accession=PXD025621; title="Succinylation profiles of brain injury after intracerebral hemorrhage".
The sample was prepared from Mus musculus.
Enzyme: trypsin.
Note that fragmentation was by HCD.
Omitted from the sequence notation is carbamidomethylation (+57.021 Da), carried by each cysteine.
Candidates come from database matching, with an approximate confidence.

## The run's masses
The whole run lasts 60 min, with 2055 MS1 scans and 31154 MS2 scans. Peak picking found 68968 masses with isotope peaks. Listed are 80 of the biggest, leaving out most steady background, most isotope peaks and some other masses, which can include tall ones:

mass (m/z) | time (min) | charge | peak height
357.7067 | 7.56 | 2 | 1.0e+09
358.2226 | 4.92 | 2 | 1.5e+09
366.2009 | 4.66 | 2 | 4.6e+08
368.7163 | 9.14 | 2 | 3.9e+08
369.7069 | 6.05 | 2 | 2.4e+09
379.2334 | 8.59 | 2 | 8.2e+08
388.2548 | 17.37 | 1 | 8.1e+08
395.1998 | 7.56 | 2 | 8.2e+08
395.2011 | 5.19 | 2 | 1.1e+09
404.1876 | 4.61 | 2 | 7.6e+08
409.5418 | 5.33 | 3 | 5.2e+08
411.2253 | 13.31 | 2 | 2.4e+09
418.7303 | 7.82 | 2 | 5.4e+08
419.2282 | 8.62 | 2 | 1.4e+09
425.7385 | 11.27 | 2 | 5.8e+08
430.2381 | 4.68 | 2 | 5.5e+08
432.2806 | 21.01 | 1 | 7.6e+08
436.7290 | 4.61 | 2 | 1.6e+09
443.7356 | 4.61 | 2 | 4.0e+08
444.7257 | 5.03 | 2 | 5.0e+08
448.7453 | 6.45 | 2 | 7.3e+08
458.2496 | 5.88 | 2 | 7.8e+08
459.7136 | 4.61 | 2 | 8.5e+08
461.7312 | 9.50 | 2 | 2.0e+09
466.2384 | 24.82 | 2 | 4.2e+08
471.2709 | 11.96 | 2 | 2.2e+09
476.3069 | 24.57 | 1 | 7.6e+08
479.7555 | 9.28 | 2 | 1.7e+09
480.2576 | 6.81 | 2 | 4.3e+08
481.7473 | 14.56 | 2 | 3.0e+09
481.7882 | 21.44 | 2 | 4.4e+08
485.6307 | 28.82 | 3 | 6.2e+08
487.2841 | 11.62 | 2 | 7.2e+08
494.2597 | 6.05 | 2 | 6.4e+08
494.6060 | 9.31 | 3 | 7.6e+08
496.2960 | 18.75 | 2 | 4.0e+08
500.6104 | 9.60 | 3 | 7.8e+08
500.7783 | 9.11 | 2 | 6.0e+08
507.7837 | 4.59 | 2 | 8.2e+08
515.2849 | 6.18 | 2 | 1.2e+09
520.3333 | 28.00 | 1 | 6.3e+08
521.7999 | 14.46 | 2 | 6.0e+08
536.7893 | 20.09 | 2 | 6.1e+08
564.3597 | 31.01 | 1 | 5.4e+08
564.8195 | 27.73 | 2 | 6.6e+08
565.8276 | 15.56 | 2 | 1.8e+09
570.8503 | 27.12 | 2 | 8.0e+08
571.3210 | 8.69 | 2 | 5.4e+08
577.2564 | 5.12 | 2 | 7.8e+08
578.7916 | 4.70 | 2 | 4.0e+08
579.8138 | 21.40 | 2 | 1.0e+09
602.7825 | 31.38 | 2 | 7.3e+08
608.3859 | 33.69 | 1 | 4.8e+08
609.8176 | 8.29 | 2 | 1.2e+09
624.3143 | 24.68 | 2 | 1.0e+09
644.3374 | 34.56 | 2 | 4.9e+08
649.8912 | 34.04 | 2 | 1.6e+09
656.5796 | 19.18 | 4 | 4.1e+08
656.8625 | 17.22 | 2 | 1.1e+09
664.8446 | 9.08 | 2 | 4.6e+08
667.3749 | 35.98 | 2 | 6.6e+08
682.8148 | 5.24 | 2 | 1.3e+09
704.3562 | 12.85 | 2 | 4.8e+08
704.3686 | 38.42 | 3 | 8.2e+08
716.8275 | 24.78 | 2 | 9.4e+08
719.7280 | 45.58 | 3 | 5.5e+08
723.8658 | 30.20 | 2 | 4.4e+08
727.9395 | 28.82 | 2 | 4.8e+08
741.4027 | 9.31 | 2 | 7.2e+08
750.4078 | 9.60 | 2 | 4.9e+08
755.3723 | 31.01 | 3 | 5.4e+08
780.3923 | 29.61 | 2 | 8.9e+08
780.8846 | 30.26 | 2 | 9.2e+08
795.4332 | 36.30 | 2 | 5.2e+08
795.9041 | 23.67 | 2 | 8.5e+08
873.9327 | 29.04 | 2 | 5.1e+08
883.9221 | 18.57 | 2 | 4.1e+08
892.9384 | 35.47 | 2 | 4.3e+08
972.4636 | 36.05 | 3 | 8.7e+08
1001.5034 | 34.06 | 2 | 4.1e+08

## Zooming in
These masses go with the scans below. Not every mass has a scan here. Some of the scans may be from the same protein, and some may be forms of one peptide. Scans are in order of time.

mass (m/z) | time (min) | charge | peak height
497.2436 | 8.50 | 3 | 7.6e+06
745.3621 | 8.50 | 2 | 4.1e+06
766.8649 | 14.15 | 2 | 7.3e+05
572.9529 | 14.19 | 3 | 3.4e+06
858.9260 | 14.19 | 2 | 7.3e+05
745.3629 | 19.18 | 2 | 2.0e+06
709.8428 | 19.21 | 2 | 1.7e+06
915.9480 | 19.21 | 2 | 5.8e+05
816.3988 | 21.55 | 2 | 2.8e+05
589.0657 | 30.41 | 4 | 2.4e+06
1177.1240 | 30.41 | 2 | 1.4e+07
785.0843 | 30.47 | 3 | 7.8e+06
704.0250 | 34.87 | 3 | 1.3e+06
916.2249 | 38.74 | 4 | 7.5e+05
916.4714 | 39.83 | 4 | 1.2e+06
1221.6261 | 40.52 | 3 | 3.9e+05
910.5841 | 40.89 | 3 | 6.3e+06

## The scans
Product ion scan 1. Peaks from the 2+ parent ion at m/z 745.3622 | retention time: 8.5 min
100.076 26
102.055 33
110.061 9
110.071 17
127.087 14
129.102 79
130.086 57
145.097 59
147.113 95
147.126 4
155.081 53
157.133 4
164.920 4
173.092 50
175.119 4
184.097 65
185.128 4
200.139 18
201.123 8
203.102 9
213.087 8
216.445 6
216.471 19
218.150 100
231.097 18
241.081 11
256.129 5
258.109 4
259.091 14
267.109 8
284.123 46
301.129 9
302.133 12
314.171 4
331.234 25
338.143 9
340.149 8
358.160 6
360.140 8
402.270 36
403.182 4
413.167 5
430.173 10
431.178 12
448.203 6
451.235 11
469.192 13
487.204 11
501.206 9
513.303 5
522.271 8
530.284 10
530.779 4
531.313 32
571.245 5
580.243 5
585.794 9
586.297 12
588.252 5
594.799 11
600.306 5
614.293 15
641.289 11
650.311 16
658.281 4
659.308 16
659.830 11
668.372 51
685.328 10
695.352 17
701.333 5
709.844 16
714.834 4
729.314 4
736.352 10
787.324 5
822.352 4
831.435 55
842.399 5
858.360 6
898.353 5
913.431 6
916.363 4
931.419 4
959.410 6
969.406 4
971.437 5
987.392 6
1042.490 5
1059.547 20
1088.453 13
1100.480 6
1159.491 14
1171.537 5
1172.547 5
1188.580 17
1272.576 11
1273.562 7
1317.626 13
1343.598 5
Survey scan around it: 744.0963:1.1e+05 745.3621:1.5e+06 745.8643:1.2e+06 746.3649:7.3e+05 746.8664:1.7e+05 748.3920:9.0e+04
Interpretation: ATEEK(succ)YHEALAK
Match confidence: probable
What each peak is: y1 = 147.113, y2 = 218.150, y3 = 331.234, y4 = 402.270, y5 = 531.313, y6 = 668.372, y7 = 831.435, y8 = 1059.547, y9 = 1188.580, y9^2+ = 594.799, y10 = 1317.626, y11^2+ = 709.844, b2 = 173.092, b3 = 302.133, b4 = 431.178, b6 = 822.352, b7 = 959.410, b8 = 1088.453, b9 = 1159.491, b9^2+ = 580.243, b10 = 1272.576, b11 = 1343.598, y1-H2O = 129.102, y1-NH3 = 130.086, y2-H2O = 200.139, y2-NH3 = 201.123, y5-H2O = 513.303, y9-H2O^2+ = 585.794, y10-H2O^2+ = 650.311, y11-NH3^2+ = 701.333, b2-H2O = 155.081, b3-H2O = 284.123, b4-H2O = 413.167, b9-H2O^2+ = 571.245, a2 = 145.097, a4 = 403.182, a7 = 931.419, prec-H2O^2+ = 736.352, AL-CO internal = 157.133, AL internal = 185.128, TE-CO internal = 203.102, TE-H2O internal = 213.087, TE internal = 231.097, EE-H2O internal = 241.081, EE internal = 259.091, HE internal = 267.109, YH internal = 301.129, EAL internal = 314.171, HEA internal = 338.143, EK(succ)-H2O internal = 340.149, EK(succ) internal = 358.160, TEE internal = 360.140, YHE internal = 430.173, EEK(succ)-H2O internal = 469.192, EEK(succ) internal = 487.204, YHEA internal = 501.206, TEEK(succ) internal = 588.252, EK(succ)YH internal = 658.281, immonium E = 102.055, immonium H = 110.071, y9-H2O^2+ iso1 = 586.297

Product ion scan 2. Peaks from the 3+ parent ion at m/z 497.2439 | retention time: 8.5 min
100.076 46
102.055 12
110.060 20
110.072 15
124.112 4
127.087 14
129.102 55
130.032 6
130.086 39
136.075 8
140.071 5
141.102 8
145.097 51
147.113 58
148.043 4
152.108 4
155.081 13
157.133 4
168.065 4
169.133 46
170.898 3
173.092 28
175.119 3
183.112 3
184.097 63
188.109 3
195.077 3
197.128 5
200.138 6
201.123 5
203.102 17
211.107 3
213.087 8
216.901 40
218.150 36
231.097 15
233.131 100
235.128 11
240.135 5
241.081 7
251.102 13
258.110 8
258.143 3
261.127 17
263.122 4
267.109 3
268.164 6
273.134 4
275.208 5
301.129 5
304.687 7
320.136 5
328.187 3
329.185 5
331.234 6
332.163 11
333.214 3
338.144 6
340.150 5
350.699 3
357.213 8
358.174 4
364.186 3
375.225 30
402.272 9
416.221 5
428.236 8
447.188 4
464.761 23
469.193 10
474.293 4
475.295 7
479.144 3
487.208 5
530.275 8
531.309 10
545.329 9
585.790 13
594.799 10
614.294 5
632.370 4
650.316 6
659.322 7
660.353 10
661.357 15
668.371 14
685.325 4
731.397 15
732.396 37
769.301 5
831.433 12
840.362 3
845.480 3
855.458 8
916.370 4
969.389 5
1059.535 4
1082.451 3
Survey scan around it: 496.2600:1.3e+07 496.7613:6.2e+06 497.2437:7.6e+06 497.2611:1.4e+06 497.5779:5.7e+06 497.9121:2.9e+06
Same neutral mass as scan 1, in a different charge state and at about the same time. The peaks in common include scan 1's y2, y3, y4, y5, y6, y7, y8 and y9^2+.
Interpretation: ATEEK(succ)YHEALAK
Match confidence: probable
What each peak is: y1 = 147.113, y2 = 218.150, y3 = 331.234, y4 = 402.272, y5 = 531.309, y6 = 668.371, y7 = 831.433, y7^2+ = 416.221, y8 = 1059.535, y8^2+ = 530.275, y9^2+ = 594.799, y10^2+ = 659.322, b2 = 173.092, y1-H2O = 129.102, y1-NH3 = 130.086, y2-H2O = 200.138, y2-NH3 = 201.123, y9-H2O^2+ = 585.790, y10-H2O^2+ = 650.316, b2-H2O = 155.081, a2 = 145.097, HEA-H2O internal = 320.136, HEA internal = 338.144, immonium E = 102.055, immonium H = 110.072, immonium Y = 136.075

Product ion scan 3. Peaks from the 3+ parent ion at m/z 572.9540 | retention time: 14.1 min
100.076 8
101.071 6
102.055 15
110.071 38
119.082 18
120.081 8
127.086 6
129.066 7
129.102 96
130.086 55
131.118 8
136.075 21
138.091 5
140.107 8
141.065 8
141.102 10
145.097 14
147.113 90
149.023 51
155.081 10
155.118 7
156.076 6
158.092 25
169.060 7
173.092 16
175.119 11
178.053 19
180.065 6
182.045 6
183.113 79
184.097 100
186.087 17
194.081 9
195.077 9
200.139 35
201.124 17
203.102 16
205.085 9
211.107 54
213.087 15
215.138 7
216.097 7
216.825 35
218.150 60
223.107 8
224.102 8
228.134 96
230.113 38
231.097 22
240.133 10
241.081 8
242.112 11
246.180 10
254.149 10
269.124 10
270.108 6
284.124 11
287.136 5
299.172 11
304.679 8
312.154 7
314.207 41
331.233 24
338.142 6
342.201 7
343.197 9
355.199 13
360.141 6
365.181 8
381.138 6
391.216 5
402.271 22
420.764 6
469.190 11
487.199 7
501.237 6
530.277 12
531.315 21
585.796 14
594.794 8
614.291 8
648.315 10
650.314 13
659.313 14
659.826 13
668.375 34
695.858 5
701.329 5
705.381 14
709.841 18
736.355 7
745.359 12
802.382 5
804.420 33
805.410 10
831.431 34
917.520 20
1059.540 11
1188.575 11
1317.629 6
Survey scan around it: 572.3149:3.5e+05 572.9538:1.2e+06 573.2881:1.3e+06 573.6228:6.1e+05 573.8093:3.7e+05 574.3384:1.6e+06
Relative to scan 2, the neutral mass is about 227.13 Da heavier. The peaks in common include scan 2's y4, y5, y6, y7, y8, y8^2+, y9^2+ and y10^2+.
Interpretation: LNATEEK(succ)YHEALAK
Match confidence: probable
What each peak is: y1 = 147.113, y2 = 218.150, y3 = 331.233, y4 = 402.271, y5 = 531.315, y6 = 668.375, y7 = 831.431, y8 = 1059.540, y8^2+ = 530.277, y9 = 1188.575, y9^2+ = 594.794, y10 = 1317.629, y10^2+ = 659.313, y11^2+ = 709.841, y12^2+ = 745.359, y13^2+ = 802.382, b2 = 228.134, b3 = 299.172, y1-H2O = 129.102, y1-NH3 = 130.086, y2-NH3 = 201.124, y3-NH3 = 314.207, y9-H2O^2+ = 585.796, y10-H2O^2+ = 650.314, y11-NH3^2+ = 701.329, y12-H2O^2+ = 736.355, b2-NH3 = 211.107, a2 = 200.139, AT-CO internal = 145.097, AT-H2O internal = 155.081, NA-CO internal = 158.092, AT internal = 173.092, NA internal = 186.087, TE-CO internal = 203.102, TE-H2O internal = 213.087, TE internal = 231.097, NAT-H2O internal = 269.124, NAT internal = 287.136, HEA internal = 338.142, TEE internal = 360.141, EEK(succ)-H2O internal = 469.190, EEK(succ) internal = 487.199, immonium E = 102.055, immonium H = 110.071, immonium Y = 136.075

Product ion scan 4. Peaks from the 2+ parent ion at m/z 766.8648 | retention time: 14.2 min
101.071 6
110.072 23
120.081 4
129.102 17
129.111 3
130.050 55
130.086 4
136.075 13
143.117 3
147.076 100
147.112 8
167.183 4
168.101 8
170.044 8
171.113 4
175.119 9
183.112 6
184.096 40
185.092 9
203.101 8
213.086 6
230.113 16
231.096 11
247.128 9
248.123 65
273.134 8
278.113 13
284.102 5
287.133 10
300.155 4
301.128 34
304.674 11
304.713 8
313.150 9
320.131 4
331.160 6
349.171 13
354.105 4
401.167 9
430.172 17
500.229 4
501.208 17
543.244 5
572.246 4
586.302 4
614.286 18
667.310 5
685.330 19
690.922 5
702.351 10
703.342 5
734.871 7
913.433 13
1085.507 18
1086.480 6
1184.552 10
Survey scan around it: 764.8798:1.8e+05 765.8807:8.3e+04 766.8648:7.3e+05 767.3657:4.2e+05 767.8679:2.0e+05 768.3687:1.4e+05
Interpretation: YHEALAK(succ)GDVTTQ
Match confidence: probable
What each peak is: y1 = 147.076, y2 = 248.123, y3 = 349.171, b2 = 301.128, b3 = 430.172, b4 = 501.208, b5 = 614.286, b6 = 685.330, b7 = 913.433, b9^2+ = 543.244, b10 = 1184.552, y1-NH3 = 130.050, y2-H2O = 230.113, y2-NH3 = 231.096, y3-H2O = 331.160, b6-H2O = 667.310, a2 = 273.134, TT-H2O internal = 185.092, TT internal = 203.101, AK(succ) internal = 300.155, K(succ)GD internal = 401.167, immonium Q = 101.071, immonium H = 110.072, immonium Y = 136.075

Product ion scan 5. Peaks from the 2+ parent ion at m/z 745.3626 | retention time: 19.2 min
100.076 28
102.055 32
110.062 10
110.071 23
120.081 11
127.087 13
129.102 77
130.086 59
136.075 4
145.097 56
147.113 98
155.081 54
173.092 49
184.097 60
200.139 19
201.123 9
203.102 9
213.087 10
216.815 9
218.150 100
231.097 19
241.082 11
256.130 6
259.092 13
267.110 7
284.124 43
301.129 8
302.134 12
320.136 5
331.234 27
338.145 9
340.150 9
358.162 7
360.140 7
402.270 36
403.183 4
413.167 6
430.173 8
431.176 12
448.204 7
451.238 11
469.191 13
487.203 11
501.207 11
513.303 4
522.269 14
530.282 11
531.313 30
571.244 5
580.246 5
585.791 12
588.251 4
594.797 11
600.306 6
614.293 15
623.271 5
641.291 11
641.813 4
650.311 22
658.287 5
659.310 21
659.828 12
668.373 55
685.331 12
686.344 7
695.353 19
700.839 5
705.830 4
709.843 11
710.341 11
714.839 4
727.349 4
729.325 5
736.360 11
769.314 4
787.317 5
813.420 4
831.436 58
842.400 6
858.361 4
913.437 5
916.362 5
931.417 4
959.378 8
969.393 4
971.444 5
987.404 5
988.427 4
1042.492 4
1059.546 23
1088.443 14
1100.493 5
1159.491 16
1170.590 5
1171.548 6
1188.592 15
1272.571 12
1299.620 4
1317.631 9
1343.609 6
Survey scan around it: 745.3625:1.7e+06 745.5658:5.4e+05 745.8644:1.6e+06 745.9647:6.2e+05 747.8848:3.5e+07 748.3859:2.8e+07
Same neutral mass as scan 2, in a different charge state, but 11 min later. Shared peaks include that scan's y3, y4, y5, y6, y7, y8, y8^2+ and y9^2+.
Interpretation: ATEEK(succ)YHEALAK
Match confidence: probable
What each peak is: y1 = 147.113, y2 = 218.150, y3 = 331.234, y4 = 402.270, y5 = 531.313, y6 = 668.373, y7 = 831.436, y8 = 1059.546, y8^2+ = 530.282, y9 = 1188.592, y9^2+ = 594.797, y10 = 1317.631, y11^2+ = 709.843, b2 = 173.092, b3 = 302.134, b4 = 431.176, b8 = 1088.443, b9 = 1159.491, b9^2+ = 580.246, b10 = 1272.571, b11 = 1343.609, y1-H2O = 129.102, y1-NH3 = 130.086, y2-H2O = 200.139, y2-NH3 = 201.123, y5-H2O = 513.303, y7-H2O = 813.420, y9-H2O^2+ = 585.791, y10-H2O = 1299.620, y10-H2O^2+ = 650.311, y11-H2O^2+ = 700.839, b2-H2O = 155.081, b3-H2O = 284.124, b4-H2O = 413.167, b9-H2O^2+ = 571.244, a2 = 145.097, a4 = 403.183, prec-H2O^2+ = 736.360, TE-CO internal = 203.102, TE-H2O internal = 213.087, TE internal = 231.097, EE-H2O internal = 241.082, EE internal = 259.092, HE internal = 267.110, YH internal = 301.129, HEA-H2O internal = 320.136, HEA internal = 338.145, EK(succ)-H2O internal = 340.150, EK(succ) internal = 358.162, TEE internal = 360.140, YHE internal = 430.173, EEK(succ)-H2O internal = 469.191, EEK(succ) internal = 487.203, YHEA internal = 501.207, TEEK(succ) internal = 588.251, EK(succ)YH internal = 658.287, immonium E = 102.055, immonium H = 110.071, immonium Y = 136.075, y11^2+ iso1 = 710.341

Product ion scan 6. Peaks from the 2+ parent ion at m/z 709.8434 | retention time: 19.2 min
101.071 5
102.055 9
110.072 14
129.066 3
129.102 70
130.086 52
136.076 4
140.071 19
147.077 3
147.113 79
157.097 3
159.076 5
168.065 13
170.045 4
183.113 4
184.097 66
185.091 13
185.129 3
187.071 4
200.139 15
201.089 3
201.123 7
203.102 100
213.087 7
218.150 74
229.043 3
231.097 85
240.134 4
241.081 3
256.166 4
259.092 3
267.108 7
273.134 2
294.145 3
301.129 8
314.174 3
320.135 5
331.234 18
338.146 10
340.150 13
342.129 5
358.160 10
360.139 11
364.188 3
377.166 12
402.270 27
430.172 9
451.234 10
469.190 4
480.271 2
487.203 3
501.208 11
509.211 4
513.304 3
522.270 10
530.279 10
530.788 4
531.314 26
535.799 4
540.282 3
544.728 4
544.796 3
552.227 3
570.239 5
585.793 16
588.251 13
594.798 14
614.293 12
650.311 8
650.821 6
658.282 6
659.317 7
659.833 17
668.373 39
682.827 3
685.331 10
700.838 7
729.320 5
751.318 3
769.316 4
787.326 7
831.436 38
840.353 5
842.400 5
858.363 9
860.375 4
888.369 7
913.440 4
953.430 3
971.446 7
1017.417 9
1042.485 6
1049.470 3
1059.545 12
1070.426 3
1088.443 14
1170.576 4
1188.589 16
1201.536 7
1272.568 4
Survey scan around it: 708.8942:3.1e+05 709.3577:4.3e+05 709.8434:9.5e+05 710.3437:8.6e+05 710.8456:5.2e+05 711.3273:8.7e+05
Relative to scan 1, this peptide measures about 71.04 Da lighter. The peaks in common include scan 1's y3, y4, y5, y6, y7, y8, y9 and y9^2+. Shifted by that mass: scan 1's b3 to 231.097 (b2 here), b4 to 360.139 (b3 here), b6 to 751.318 (b5 here), b7 to 888.369 (b6 here), b8 to 1017.417 (b7 here).
Interpretation: TEEK(succ)YHEALAK
Match confidence: probable
What each peak is: y1 = 147.113, y2 = 218.150, y3 = 331.234, y4 = 402.270, y5 = 531.314, y6 = 668.373, y7 = 831.436, y8 = 1059.545, y8^2+ = 530.279, y9 = 1188.589, y9^2+ = 594.798, y10^2+ = 659.317, b2 = 231.097, b3 = 360.139, b4 = 588.251, b5 = 751.318, b6 = 888.369, b7 = 1017.417, b7^2+ = 509.211, b8 = 1088.443, b8^2+ = 544.728, b9 = 1201.536, b10 = 1272.568, y1-H2O = 129.102, y1-NH3 = 130.086, y2-H2O = 200.139, y2-NH3 = 201.123, y5-H2O = 513.304, y9-H2O = 1170.576, y9-H2O^2+ = 585.793, y10-H2O^2+ = 650.311, b2-H2O = 213.087, b3-H2O = 342.129, b4-H2O = 570.239, a2 = 203.102, a6 = 860.375, prec-H2O^2+ = 700.838, AL internal = 185.129, EA internal = 201.089, EE-H2O internal = 241.081, ALA internal = 256.166, EE internal = 259.092, HE internal = 267.108, YH-CO internal = 273.134, YH internal = 301.129, HEA-H2O internal = 320.135, HEA internal = 338.146, EK(succ)-H2O internal = 340.150, EK(succ) internal = 358.160, YHE internal = 430.172, EEK(succ)-H2O internal = 469.190, EEK(succ) internal = 487.203, YHEA internal = 501.208, EK(succ)YH internal = 658.282, immonium E = 102.055, immonium H = 110.072, immonium Y = 136.076

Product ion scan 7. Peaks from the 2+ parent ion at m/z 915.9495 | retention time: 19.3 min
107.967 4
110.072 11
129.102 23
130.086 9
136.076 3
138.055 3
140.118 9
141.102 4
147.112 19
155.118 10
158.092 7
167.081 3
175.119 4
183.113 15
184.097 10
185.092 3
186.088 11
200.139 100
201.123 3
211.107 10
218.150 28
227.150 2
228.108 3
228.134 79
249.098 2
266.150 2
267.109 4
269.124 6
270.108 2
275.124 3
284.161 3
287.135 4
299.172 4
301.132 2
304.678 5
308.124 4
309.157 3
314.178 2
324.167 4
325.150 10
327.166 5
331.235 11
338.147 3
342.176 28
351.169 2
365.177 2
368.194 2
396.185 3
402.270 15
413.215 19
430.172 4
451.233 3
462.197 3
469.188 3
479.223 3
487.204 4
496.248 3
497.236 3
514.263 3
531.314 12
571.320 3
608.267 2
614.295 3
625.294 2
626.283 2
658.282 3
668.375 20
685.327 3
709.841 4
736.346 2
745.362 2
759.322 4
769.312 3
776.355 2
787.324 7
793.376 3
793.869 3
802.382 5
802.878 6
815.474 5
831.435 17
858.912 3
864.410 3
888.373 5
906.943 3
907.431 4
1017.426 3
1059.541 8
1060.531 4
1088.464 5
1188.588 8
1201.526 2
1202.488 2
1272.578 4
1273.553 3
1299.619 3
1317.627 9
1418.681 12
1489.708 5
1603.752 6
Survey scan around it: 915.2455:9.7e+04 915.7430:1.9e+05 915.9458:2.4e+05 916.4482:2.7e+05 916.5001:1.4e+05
Against scan 3, the neutral mass is about 114.04 Da heavier. The peaks in common include that scan's y6, y7, y8, y9, y10, y11^2+, y12^2+ and y13^2+. Shifted by that mass: scan 3's b2 to 342.176 (b3 here), b3 to 413.215 (b4 here).
Interpretation: NLNATEEK(succ)YHEALAK
Match confidence: probable
What each peak is: y1 = 147.112, y2 = 218.150, y3 = 331.235, y4 = 402.270, y5 = 531.314, y6 = 668.375, y7 = 831.435, y8 = 1059.541, y9 = 1188.588, y10 = 1317.627, y11 = 1418.681, y11^2+ = 709.841, y12 = 1489.708, y12^2+ = 745.362, y13 = 1603.752, y13^2+ = 802.382, y14^2+ = 858.912, b2 = 228.134, b3 = 342.176, b4 = 413.215, b5 = 514.263, y1-H2O = 129.102, y1-NH3 = 130.086, y2-NH3 = 201.123, y10-H2O = 1299.619, y12-H2O^2+ = 736.346, y13-H2O^2+ = 793.376, y13-NH3^2+ = 793.869, b2-NH3 = 211.107, b3-H2O = 324.167, b3-NH3 = 325.150, b4-NH3 = 396.185, b5-H2O = 496.248, b5-NH3 = 497.236, b6-H2O = 625.294, b6-NH3 = 626.283, a2 = 200.139, a3 = 314.178, prec-H2O^2+ = 906.943, prec-NH3^2+ = 907.431, NA-CO internal = 158.092, NA internal = 186.088, HE-H2O internal = 249.098, HE internal = 267.109, NAT-H2O internal = 269.124, NAT internal = 287.135, LNA internal = 299.172, YH internal = 301.132, HEA internal = 338.147, YHE internal = 430.172, EEK(succ) internal = 487.204, EK(succ)YH internal = 658.282, immonium H = 110.072, immonium Y = 136.076, y13^2+ iso1 = 802.878

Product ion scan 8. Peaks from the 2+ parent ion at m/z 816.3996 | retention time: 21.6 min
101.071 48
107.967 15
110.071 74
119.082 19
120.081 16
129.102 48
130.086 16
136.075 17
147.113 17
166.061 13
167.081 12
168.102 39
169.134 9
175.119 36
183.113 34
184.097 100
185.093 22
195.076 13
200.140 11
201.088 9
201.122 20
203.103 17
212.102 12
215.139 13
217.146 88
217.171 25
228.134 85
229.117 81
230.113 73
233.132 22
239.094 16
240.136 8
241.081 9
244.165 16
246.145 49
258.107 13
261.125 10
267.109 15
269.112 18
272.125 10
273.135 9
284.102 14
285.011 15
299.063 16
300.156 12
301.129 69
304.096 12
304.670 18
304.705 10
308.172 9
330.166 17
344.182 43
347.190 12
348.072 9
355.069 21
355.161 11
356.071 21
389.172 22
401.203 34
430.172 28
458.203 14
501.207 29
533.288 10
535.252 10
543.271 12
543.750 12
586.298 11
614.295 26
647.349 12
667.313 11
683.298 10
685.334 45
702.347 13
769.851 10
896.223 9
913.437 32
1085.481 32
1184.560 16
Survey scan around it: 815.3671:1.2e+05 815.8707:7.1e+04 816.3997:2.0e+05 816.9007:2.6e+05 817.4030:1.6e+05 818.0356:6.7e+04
Compared with scan 4, the neutral mass is about 99.07 Da heavier. Recurring here: scan 4's b2, b3, b4, b5, b6, b7 and b10. Shifted by that mass: scan 4's y1 to 246.145 (y2 here), y2 to 347.190 (y3 here).
Interpretation: YHEALAK(succ)GDVTTQV
Match confidence: probable
What each peak is: y2 = 246.145, y3 = 347.190, b2 = 301.129, b3 = 430.172, b4 = 501.207, b5 = 614.295, b6 = 685.334, b7 = 913.437, b9 = 1085.481, b10 = 1184.560, y2-H2O = 228.134, y2-NH3 = 229.117, y3-NH3 = 330.166, b6-H2O = 667.313, a2 = 273.135, a5 = 586.298, GDV internal = 272.125, immonium Q = 101.071, immonium H = 110.071, immonium Y = 136.075

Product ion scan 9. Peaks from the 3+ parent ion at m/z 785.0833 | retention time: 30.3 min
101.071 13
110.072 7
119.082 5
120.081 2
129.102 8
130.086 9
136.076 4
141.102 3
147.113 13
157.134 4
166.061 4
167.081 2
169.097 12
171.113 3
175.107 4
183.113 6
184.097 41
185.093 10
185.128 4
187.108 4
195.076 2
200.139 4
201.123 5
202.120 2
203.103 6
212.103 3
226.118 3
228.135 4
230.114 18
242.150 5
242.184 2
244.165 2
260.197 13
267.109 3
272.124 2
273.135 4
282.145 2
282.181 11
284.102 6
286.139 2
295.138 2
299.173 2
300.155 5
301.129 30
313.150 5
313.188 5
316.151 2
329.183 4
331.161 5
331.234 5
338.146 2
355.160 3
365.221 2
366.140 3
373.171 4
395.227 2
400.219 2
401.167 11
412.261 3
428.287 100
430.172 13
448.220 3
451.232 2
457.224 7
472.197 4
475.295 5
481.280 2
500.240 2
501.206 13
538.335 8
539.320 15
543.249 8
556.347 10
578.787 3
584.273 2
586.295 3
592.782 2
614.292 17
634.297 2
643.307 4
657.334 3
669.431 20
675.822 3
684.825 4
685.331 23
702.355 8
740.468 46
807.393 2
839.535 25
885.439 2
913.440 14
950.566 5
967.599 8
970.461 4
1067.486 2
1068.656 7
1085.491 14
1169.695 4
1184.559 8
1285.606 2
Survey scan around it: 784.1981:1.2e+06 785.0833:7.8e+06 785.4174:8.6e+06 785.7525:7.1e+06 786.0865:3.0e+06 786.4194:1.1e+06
Relative to scan 8, this peptide measures about 721.44 Da heavier. The peaks in common include scan 8's b2, b3, b4, b5, b6, b7, b9 and b10. Moved by the same mass: scan 8's y2 to 967.599 (y9 here).
Interpretation: YHEALAK(succ)GDVTTQVALQPALK
Match confidence: secure
What each peak is: y1 = 147.113, y2 = 260.197, y3 = 331.234, y4 = 428.287, y5 = 556.347, y6 = 669.431, y7 = 740.468, y8 = 839.535, y9 = 967.599, y11 = 1169.695, b2 = 301.129, b3 = 430.172, b4 = 501.206, b5 = 614.292, b6 = 685.331, b7 = 913.440, b7^2+ = 457.224, b8 = 970.461, b9 = 1085.491, b9^2+ = 543.249, b10 = 1184.559, b10^2+ = 592.782, b11 = 1285.606, b11^2+ = 643.307, b14^2+ = 807.393, y1-H2O = 129.102, y1-NH3 = 130.086, y2-H2O = 242.184, y5-NH3 = 539.320, y9-NH3 = 950.566, b7-H2O^2+ = 448.220, b9-H2O = 1067.486, b10-NH3^2+ = 584.273, b11-H2O^2+ = 634.297, b12-H2O^2+ = 684.825, a2 = 273.135, a5 = 586.295, a6 = 657.334, PA-CO internal = 141.102, AL-CO internal = 157.134, PA internal = 169.097, VA internal = 171.113, TT-CO internal = 175.107, VT-H2O internal = 183.113, TT-H2O internal = 185.093, AL internal = 185.128, QV-CO internal = 200.139, VT internal = 201.123, TQ-CO internal = 202.120, TT internal = 203.103, TQ-H2O internal = 212.103, QP internal = 226.118, QV internal = 228.135, TQ internal = 230.114, LQ internal = 242.150, HE internal = 267.109, GDV internal = 272.124, PAL internal = 282.181, K(succ)G internal = 286.139, QVA internal = 299.173, AK(succ) internal = 300.155, TTQ-H2O internal = 313.150, ALQ internal = 313.188, DVT internal = 316.151, TQV internal = 329.183, TTQ internal = 331.161, HEA internal = 338.146, GDVT internal = 373.171, TQVA internal = 400.219, K(succ)GD internal = 401.167, HEAL internal = 451.232, immonium Q = 101.071, immonium H = 110.072, immonium Y = 136.076

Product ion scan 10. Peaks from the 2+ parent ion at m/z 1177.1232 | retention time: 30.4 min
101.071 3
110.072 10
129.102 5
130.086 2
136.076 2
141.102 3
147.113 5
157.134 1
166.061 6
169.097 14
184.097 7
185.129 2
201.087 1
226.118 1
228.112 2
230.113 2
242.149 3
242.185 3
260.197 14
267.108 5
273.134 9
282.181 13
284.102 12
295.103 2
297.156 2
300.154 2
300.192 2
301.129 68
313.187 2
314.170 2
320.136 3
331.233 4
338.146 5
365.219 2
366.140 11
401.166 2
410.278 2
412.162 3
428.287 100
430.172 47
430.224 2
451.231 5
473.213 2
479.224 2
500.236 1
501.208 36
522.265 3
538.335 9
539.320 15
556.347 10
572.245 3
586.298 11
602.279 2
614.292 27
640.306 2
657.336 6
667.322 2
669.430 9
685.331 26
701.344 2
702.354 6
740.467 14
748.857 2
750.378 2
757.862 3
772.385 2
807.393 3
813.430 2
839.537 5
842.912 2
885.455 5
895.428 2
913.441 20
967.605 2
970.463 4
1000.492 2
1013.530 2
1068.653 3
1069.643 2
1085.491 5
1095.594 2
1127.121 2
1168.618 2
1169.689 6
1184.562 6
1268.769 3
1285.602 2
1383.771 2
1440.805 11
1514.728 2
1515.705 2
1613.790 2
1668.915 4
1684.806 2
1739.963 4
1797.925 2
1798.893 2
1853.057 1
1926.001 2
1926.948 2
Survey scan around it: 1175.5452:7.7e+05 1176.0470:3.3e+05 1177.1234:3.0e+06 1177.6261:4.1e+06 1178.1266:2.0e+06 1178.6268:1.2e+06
The same neutral mass as scan 9, at another charge and at about the same time. The peaks in common include that scan's y3, y4, y5, y6, y7, y8, y9 and y11.
Interpretation: YHEALAK(succ)GDVTTQVALQPALK
Match confidence: secure
What each peak is: y1 = 147.113, y2 = 260.197, y3 = 331.233, y4 = 428.287, y5 = 556.347, y6 = 669.430, y7 = 740.467, y8 = 839.537, y9 = 967.605, y10 = 1068.653, y11 = 1169.689, y12 = 1268.769, y13 = 1383.771, y14 = 1440.805, y15 = 1668.915, y16 = 1739.963, y17 = 1853.057, y20^2+ = 1095.594, b2 = 301.129, b3 = 430.172, b4 = 501.208, b5 = 614.292, b6 = 685.331, b7 = 913.441, b8 = 970.463, b9 = 1085.491, b10 = 1184.562, b11 = 1285.602, b13 = 1514.728, b13^2+ = 757.862, b14 = 1613.790, b14^2+ = 807.393, b15 = 1684.806, b15^2+ = 842.912, y1-H2O = 129.102, y1-NH3 = 130.086, y2-H2O = 242.185, y4-H2O = 410.278, y5-NH3 = 539.320, b3-H2O = 412.162, b6-H2O = 667.322, b7-H2O = 895.428, b13-H2O^2+ = 748.857, a2 = 273.134, a4 = 473.213, a5 = 586.298, a6 = 657.336, prec-NH3^2+ = 1168.618, PA-CO internal = 141.102, AL-CO internal = 157.134, PA internal = 169.097, AL internal = 185.129, EA internal = 201.087, QP internal = 226.118, TQ internal = 230.113, LQ internal = 242.149, HE internal = 267.108, PAL internal = 282.181, QPA internal = 297.156, AK(succ) internal = 300.154, ALQ internal = 313.187, EAL internal = 314.170, HEA-H2O internal = 320.136, HEA internal = 338.146, K(succ)GD internal = 401.166, HEAL internal = 451.231, K(succ)GDV internal = 500.236, immonium Q = 101.071, immonium H = 110.072, immonium Y = 136.076

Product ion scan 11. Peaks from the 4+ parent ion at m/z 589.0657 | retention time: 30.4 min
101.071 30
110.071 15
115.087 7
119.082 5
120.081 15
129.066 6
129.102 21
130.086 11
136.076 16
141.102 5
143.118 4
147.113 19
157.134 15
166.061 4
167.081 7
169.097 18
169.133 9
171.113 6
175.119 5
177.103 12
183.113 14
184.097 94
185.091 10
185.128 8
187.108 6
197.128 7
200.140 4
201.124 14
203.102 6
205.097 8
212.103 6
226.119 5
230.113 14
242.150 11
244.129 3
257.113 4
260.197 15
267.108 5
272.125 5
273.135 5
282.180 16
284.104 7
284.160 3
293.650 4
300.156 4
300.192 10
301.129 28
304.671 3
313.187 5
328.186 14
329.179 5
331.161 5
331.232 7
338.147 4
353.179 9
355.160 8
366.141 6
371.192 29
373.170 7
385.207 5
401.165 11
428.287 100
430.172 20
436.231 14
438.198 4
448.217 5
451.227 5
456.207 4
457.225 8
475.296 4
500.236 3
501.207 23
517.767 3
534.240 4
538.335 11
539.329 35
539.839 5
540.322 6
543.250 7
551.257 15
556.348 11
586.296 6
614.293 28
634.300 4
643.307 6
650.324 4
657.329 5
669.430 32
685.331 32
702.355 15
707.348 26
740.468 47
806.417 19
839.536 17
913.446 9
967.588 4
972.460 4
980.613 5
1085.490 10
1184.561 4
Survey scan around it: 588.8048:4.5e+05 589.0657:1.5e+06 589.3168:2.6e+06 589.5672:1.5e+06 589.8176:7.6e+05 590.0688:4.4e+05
Same neutral mass as scan 10, in a different charge state and at about the same time. Shared peaks include scan 10's y2, y3, y4, y5, y6, y7, y8 and y9.
Interpretation: YHEALAK(succ)GDVTTQVALQPALK
Match confidence: secure
What each peak is: y1 = 147.113, y2 = 260.197, y3 = 331.232, y4 = 428.287, y5 = 556.348, y6 = 669.430, y7 = 740.468, y8 = 839.536, y9 = 967.588, b2 = 301.129, b3 = 430.172, b4 = 501.207, b5 = 614.293, b6 = 685.331, b7 = 913.446, b7^2+ = 457.225, b9 = 1085.490, b9^2+ = 543.250, b10 = 1184.561, b11^2+ = 643.307, y1-H2O = 129.102, y1-NH3 = 130.086, b7-H2O^2+ = 448.217, b9-H2O^2+ = 534.240, b11-H2O^2+ = 634.300, a2 = 273.135, a5 = 586.296, PA-CO internal = 141.102, VA-CO internal = 143.118, AL-CO internal = 157.134, PA internal = 169.097, VA internal = 171.113, VT-H2O internal = 183.113, TT-H2O internal = 185.091, AL internal = 185.128, VT internal = 201.124, TT internal = 203.102, TQ-H2O internal = 212.103, QP internal = 226.119, TQ internal = 230.113, LQ internal = 242.150, HE internal = 267.108, GDV internal = 272.125, PAL internal = 282.180, AK(succ) internal = 300.156, ALQ internal = 313.187, TQV internal = 329.179, TTQ internal = 331.161, HEA internal = 338.147, GDVT internal = 373.170, EALA internal = 385.207, K(succ)GD internal = 401.165, HEAL internal = 451.227, K(succ)GDV internal = 500.236, immonium Q = 101.071, immonium H = 110.071, immonium Y = 136.076

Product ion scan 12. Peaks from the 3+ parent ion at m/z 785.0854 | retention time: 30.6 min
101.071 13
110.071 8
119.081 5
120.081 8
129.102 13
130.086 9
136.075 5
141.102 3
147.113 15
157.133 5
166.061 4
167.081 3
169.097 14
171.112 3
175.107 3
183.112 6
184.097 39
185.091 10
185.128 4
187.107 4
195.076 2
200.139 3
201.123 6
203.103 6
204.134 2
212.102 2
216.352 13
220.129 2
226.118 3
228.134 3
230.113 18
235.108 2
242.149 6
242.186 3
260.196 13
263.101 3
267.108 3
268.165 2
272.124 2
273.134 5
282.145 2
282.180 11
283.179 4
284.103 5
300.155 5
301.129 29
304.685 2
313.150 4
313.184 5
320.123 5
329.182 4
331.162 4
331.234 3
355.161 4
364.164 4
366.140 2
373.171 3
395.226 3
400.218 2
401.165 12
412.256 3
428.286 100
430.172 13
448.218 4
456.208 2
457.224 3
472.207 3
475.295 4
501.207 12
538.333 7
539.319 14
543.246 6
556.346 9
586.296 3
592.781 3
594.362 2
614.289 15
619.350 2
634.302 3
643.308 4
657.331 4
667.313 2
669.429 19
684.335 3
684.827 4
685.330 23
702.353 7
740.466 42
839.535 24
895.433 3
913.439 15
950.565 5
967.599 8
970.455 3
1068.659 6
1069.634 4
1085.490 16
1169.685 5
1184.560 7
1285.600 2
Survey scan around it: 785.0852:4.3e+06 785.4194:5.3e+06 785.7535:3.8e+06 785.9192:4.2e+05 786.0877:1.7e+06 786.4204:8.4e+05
The same neutral mass as scan 11, in a different charge state and at about the same time. Recurring here: scan 11's y2, y3, y4, y5, y6, y7, y8 and y9.
Interpretation: YHEALAK(succ)GDVTTQVALQPALK
Match confidence: secure
What each peak is: y1 = 147.113, y2 = 260.196, y3 = 331.234, y4 = 428.286, y5 = 556.346, y6 = 669.429, y7 = 740.466, y8 = 839.535, y9 = 967.599, y11 = 1169.685, b2 = 301.129, b3 = 430.172, b4 = 501.207, b5 = 614.289, b6 = 685.330, b7 = 913.439, b7^2+ = 457.224, b8 = 970.455, b9 = 1085.490, b9^2+ = 543.246, b10 = 1184.560, b10^2+ = 592.781, b11 = 1285.600, b11^2+ = 643.308, y1-H2O = 129.102, y1-NH3 = 130.086, y2-H2O = 242.186, y5-NH3 = 539.319, y9-NH3 = 950.565, b6-H2O = 667.313, b7-H2O = 895.433, b7-H2O^2+ = 448.218, b11-H2O^2+ = 634.302, b12-H2O^2+ = 684.827, a2 = 273.134, a5 = 586.296, a6 = 657.331, PA-CO internal = 141.102, AL-CO internal = 157.133, PA internal = 169.097, VA internal = 171.112, TT-CO internal = 175.107, VT-H2O internal = 183.112, TT-H2O internal = 185.091, AL internal = 185.128, QV-CO internal = 200.139, VT internal = 201.123, TT internal = 203.103, TQ-H2O internal = 212.102, QP internal = 226.118, QV internal = 228.134, TQ internal = 230.113, LQ internal = 242.149, HE internal = 267.108, GDV internal = 272.124, PAL internal = 282.180, AK(succ) internal = 300.155, TTQ-H2O internal = 313.150, ALQ internal = 313.184, TQV internal = 329.182, TTQ internal = 331.162, GDVT internal = 373.171, TQVA internal = 400.218, K(succ)GD internal = 401.165, QVAL internal = 412.256, AK(succ)GD internal = 472.207, immonium Q = 101.071, immonium H = 110.071, immonium Y = 136.075

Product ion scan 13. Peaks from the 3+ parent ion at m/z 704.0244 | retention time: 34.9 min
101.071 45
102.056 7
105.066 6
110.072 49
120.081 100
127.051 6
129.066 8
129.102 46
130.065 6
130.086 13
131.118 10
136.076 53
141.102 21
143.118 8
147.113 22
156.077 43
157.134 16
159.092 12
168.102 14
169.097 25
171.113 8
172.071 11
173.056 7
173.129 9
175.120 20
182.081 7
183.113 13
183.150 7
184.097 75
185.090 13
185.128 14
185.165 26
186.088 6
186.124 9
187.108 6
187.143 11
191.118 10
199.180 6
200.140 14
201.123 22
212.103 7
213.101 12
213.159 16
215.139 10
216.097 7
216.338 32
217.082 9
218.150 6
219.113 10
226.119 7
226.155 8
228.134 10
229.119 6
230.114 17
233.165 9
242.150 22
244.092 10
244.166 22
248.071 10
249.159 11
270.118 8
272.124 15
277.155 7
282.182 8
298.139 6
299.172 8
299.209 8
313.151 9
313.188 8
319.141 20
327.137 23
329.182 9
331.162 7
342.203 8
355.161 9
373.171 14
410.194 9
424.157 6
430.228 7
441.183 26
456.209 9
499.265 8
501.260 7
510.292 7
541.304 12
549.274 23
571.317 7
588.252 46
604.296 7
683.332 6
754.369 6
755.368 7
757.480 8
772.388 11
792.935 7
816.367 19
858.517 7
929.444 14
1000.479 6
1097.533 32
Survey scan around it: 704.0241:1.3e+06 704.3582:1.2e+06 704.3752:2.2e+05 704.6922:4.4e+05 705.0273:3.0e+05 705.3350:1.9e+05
Interpretation: GDVTTQVALQPALK(succ)FNGGGH
Match confidence: probable
What each peak is: y1 = 156.077, y2 = 213.101, y3 = 270.118, y4 = 327.137, y5 = 441.183, y6 = 588.252, y7 = 816.367, y8 = 929.444, y9 = 1000.479, y10 = 1097.533, y10^2+ = 549.274, b2 = 173.056, b3 = 272.124, b4 = 373.171, b8 = 772.388, y5-NH3 = 424.157, b4-H2O = 355.161, b5-H2O = 456.209, b7-H2O = 683.332, b8-H2O = 754.369, b8-NH3 = 755.368, GGG internal = 172.071, PAL internal = 282.182, QVA internal = 299.172, TTQ-H2O internal = 313.151, ALQ internal = 313.188, FNG internal = 319.141, TQV internal = 329.182, TTQ internal = 331.162, VTTQ internal = 430.228, PALK(succ) internal = 510.292, immonium Q = 101.071, immonium H = 110.072, immonium F = 120.081

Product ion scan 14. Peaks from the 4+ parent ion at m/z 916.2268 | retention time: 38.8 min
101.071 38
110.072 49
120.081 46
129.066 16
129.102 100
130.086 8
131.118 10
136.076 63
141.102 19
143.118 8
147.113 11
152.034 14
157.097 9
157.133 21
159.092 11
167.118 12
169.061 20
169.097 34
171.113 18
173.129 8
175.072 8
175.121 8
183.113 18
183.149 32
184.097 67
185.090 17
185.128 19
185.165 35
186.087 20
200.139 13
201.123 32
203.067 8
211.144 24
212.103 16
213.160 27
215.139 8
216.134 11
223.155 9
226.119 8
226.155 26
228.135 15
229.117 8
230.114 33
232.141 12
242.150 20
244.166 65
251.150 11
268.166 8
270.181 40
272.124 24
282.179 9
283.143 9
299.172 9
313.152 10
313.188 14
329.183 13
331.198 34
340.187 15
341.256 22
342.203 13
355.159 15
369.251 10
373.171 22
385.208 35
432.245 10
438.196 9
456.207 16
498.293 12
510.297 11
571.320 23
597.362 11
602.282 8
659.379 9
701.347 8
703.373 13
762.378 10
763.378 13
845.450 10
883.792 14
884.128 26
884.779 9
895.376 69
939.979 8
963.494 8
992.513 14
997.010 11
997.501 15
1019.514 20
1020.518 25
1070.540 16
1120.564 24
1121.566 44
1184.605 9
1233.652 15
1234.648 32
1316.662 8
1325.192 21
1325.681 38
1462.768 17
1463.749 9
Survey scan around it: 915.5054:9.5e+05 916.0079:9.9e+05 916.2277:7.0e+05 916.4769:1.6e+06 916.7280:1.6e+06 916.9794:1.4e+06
Relative to scan 13, this peptide measures about 1551.83 Da heavier. Recurring here: that scan's b3 and b4. Shifted by that mass, divided by the ion's charge: that scan's y10^2+ to 1325.192 (y23^2+ here).
Interpretation: GDVTTQVALQPALK(succ)FNGGGHINHTIFWTNLSPK
Match confidence: probable
What each peak is: y1 = 147.113, y2 = 244.166, y3 = 331.198, y6 = 659.379, y7 = 845.450, y8 = 992.513, y17^2+ = 939.979, y18^2+ = 997.010, y19^2+ = 1070.540, y20^2+ = 1184.605, y23^2+ = 1325.192, y23^3+ = 883.792, b3 = 272.124, b4 = 373.171, b6 = 602.282, b7 = 701.347, y1-H2O = 129.102, y1-NH3 = 130.086, y2-H2O = 226.155, y3-H2O = 313.188, y3-H2O^2+ = 157.097, y11-H2O = 1325.681, y23-NH3^2+ = 1316.662, b4-H2O = 355.159, b5-H2O = 456.207, PAL internal = 282.179, QVA internal = 299.172, TQV internal = 329.183, PALK(succ) internal = 510.297, immonium Q = 101.071, immonium H = 110.072, immonium F = 120.081, immonium W = 159.092, y23^3+ iso1 = 884.128

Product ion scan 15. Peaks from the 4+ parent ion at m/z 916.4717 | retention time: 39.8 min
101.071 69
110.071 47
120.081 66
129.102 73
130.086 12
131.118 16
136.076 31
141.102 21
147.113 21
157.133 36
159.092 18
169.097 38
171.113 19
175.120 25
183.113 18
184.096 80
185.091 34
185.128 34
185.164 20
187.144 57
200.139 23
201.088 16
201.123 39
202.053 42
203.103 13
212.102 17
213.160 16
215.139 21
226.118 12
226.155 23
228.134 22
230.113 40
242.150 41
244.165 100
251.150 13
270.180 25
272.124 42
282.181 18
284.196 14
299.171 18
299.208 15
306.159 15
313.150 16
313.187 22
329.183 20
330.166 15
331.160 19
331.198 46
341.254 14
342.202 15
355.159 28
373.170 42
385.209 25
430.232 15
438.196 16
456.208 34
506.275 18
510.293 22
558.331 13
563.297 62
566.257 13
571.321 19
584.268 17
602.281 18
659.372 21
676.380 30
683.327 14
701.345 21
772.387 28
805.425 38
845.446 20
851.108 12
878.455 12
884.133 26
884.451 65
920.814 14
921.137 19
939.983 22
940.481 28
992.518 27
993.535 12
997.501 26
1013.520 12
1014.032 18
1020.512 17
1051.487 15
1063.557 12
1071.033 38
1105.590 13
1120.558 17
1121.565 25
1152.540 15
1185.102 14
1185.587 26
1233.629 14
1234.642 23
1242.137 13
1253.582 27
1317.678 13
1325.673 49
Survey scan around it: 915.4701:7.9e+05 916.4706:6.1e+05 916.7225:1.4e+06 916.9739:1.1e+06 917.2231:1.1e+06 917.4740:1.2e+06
Relative to scan 14, this peptide measures about 0.98 Da heavier. Shared peaks include scan 14's b7, y1, y2, y3, y6, y7, y8 and y17^2+. Moved by the same mass, divided by the ion's charge: that scan's y18^2+ to 997.501, y19^2+ to 1071.033, y20^2+ to 1185.102, y23^2+ to 1325.673.
Interpretation: GDVTTQVALQPALK(succ)FN(deam)GGGHINHTIFWTNLSPK
Match confidence: favoured
Competing matches: GDVTTQVALQPALK(succ)FNGGGHIN(deam)HTIFWTNLSPK (outside chance)
What each peak is (top candidate): y1 = 147.113, y2 = 244.165, y3 = 331.198, y5 = 558.331, y6 = 659.372, y7 = 845.446, y8 = 992.518, y9 = 1105.590, y17^2+ = 939.983, y18^2+ = 997.501, y19^2+ = 1071.033, y20^2+ = 1185.102, y23^2+ = 1325.673, b3 = 272.124, b4 = 373.170, b6 = 602.281, b7 = 701.345, b8 = 772.387, b10 = 1013.520, y1-H2O = 129.102, y1-NH3 = 130.086, y2-H2O = 226.155, y3-H2O = 313.187, b4-H2O = 355.159, b5-H2O = 456.208, b6-H2O = 584.268, b7-H2O = 683.327, b16-NH3^2+ = 884.451, PAL internal = 282.181, VAL internal = 284.196, QVA internal = 299.171, TTQ-H2O internal = 313.150, TQV internal = 329.183, TTQ internal = 331.160, VTTQ internal = 430.232, PALK(succ) internal = 510.293, immonium Q = 101.071, immonium H = 110.071, immonium F = 120.081, immonium W = 159.092, y17^2+ iso1 = 940.481

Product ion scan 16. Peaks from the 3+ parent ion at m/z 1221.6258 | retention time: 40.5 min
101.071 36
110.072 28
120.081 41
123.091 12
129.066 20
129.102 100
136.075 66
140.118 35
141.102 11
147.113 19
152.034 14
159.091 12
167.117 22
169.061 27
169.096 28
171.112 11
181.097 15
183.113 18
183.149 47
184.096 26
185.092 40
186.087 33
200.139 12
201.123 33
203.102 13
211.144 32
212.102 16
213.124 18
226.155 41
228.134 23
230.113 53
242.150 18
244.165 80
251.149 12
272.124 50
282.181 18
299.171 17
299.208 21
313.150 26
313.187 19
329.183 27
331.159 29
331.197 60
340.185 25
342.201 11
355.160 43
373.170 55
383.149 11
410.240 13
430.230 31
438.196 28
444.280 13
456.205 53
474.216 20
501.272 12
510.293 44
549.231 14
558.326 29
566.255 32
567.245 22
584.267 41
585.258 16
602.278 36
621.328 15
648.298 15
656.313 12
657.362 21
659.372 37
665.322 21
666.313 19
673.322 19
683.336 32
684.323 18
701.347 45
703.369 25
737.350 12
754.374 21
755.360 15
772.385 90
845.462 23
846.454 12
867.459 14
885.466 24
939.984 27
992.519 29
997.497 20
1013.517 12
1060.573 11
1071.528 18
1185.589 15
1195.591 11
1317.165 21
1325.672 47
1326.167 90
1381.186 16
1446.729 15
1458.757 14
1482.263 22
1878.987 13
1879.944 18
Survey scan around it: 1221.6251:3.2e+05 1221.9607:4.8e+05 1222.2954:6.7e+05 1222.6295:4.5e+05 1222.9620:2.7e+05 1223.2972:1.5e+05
Relative to scan 14, the neutral mass is about 0.98 Da heavier. The peaks in common include scan 14's b6, b7, y1, y2, y3, y6, y8 and y17^2+. Shifted by that mass, divided by the ion's charge: scan 14's y18^2+ to 997.497, y23^2+ to 1325.672.
Interpretation: GDVTTQVALQPALK(succ)FN(deam)GGGHINHTIFWTNLSPK
Match confidence: favoured
Competing matches: GDVTTQVALQPALK(succ)FNGGGHIN(deam)HTIFWTNLSPK (outside chance)
What each peak is (top candidate): y1 = 147.113, y2 = 244.165, y3 = 331.197, y4 = 444.280, y5 = 558.326, y6 = 659.372, y8 = 992.519, y17^2+ = 939.984, y18^2+ = 997.497, y23^2+ = 1325.672, b3 = 272.124, b4 = 373.170, b5 = 474.216, b6 = 602.278, b7 = 701.347, b8 = 772.385, b9 = 885.466, b10 = 1013.517, y1-H2O = 129.102, y2-H2O = 226.155, y3-H2O = 313.187, y23-NH3^2+ = 1317.165, y24-NH3^2+ = 1381.186, b4-H2O = 355.160, b5-H2O = 456.205, b6-H2O = 584.267, b7-H2O = 683.336, b7-NH3 = 684.323, b8-H2O = 754.374, b8-NH3 = 755.360, b9-H2O = 867.459, PA-CO internal = 141.102, PA internal = 169.096, VA internal = 171.112, VT-H2O internal = 183.113, SP internal = 185.092, QV-CO internal = 200.139, VT internal = 201.123, TT internal = 203.102, TQ-H2O internal = 212.102, QV internal = 228.134, TQ internal = 230.113, LQ internal = 242.150, HI internal = 251.149, PAL internal = 282.181, QVA internal = 299.171, TTQ-H2O internal = 313.150, TQV internal = 329.183, TTQ internal = 331.159, LK(succ) internal = 342.201, ALQP internal = 410.240, VTTQ internal = 430.230, PALK(succ) internal = 510.293, PALK(succ)F internal = 657.362, immonium Q = 101.071, immonium H = 110.072, immonium F = 120.081, immonium W = 159.091, y23^2+ iso1 = 1326.167

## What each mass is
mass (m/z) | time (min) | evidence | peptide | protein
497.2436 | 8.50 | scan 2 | ATEEK(succ)YHEALAK | Sod2
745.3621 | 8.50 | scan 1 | ATEEK(succ)YHEALAK | Sod2
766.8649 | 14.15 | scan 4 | YHEALAK(succ)GDVTTQ | Sod2
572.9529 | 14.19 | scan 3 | LNATEEK(succ)YHEALAK | Sod2
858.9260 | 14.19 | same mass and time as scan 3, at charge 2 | LNATEEK(succ)YHEALAK | Sod2
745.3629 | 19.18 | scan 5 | ATEEK(succ)YHEALAK | Sod2
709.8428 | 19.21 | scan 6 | TEEK(succ)YHEALAK | Sod2
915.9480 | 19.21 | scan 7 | NLNATEEK(succ)YHEALAK | Sod2
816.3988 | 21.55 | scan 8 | YHEALAK(succ)GDVTTQV | Sod2
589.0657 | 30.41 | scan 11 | YHEALAK(succ)GDVTTQVALQPALK | Sod2
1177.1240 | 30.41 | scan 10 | YHEALAK(succ)GDVTTQVALQPALK | Sod2
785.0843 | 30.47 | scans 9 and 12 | YHEALAK(succ)GDVTTQVALQPALK | Sod2
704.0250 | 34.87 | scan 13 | GDVTTQVALQPALK(succ)FNGGGH | Sod2
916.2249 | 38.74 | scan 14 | GDVTTQVALQPALK(succ)FNGGGHINHTIFWTNLSPK | Sod2
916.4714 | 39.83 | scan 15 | GDVTTQVALQPALK(succ)FN(deam)GGGHINHTIFWTNLSPK (uncertain) | Sod2
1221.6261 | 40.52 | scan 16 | GDVTTQVALQPALK(succ)FN(deam)GGGHINHTIFWTNLSPK (uncertain) | Sod2
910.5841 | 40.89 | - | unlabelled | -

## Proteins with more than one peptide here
- Scans 1, 2, 3, 4, 5, 6, 7, 8, 9, 10, 11, 12, 13, 14, 15 and 16: 9 peptides of Superoxide dismutase [Mn], mitochondrial (Sod2, P09671). These scans cover residues 61-108 of its 222 residues.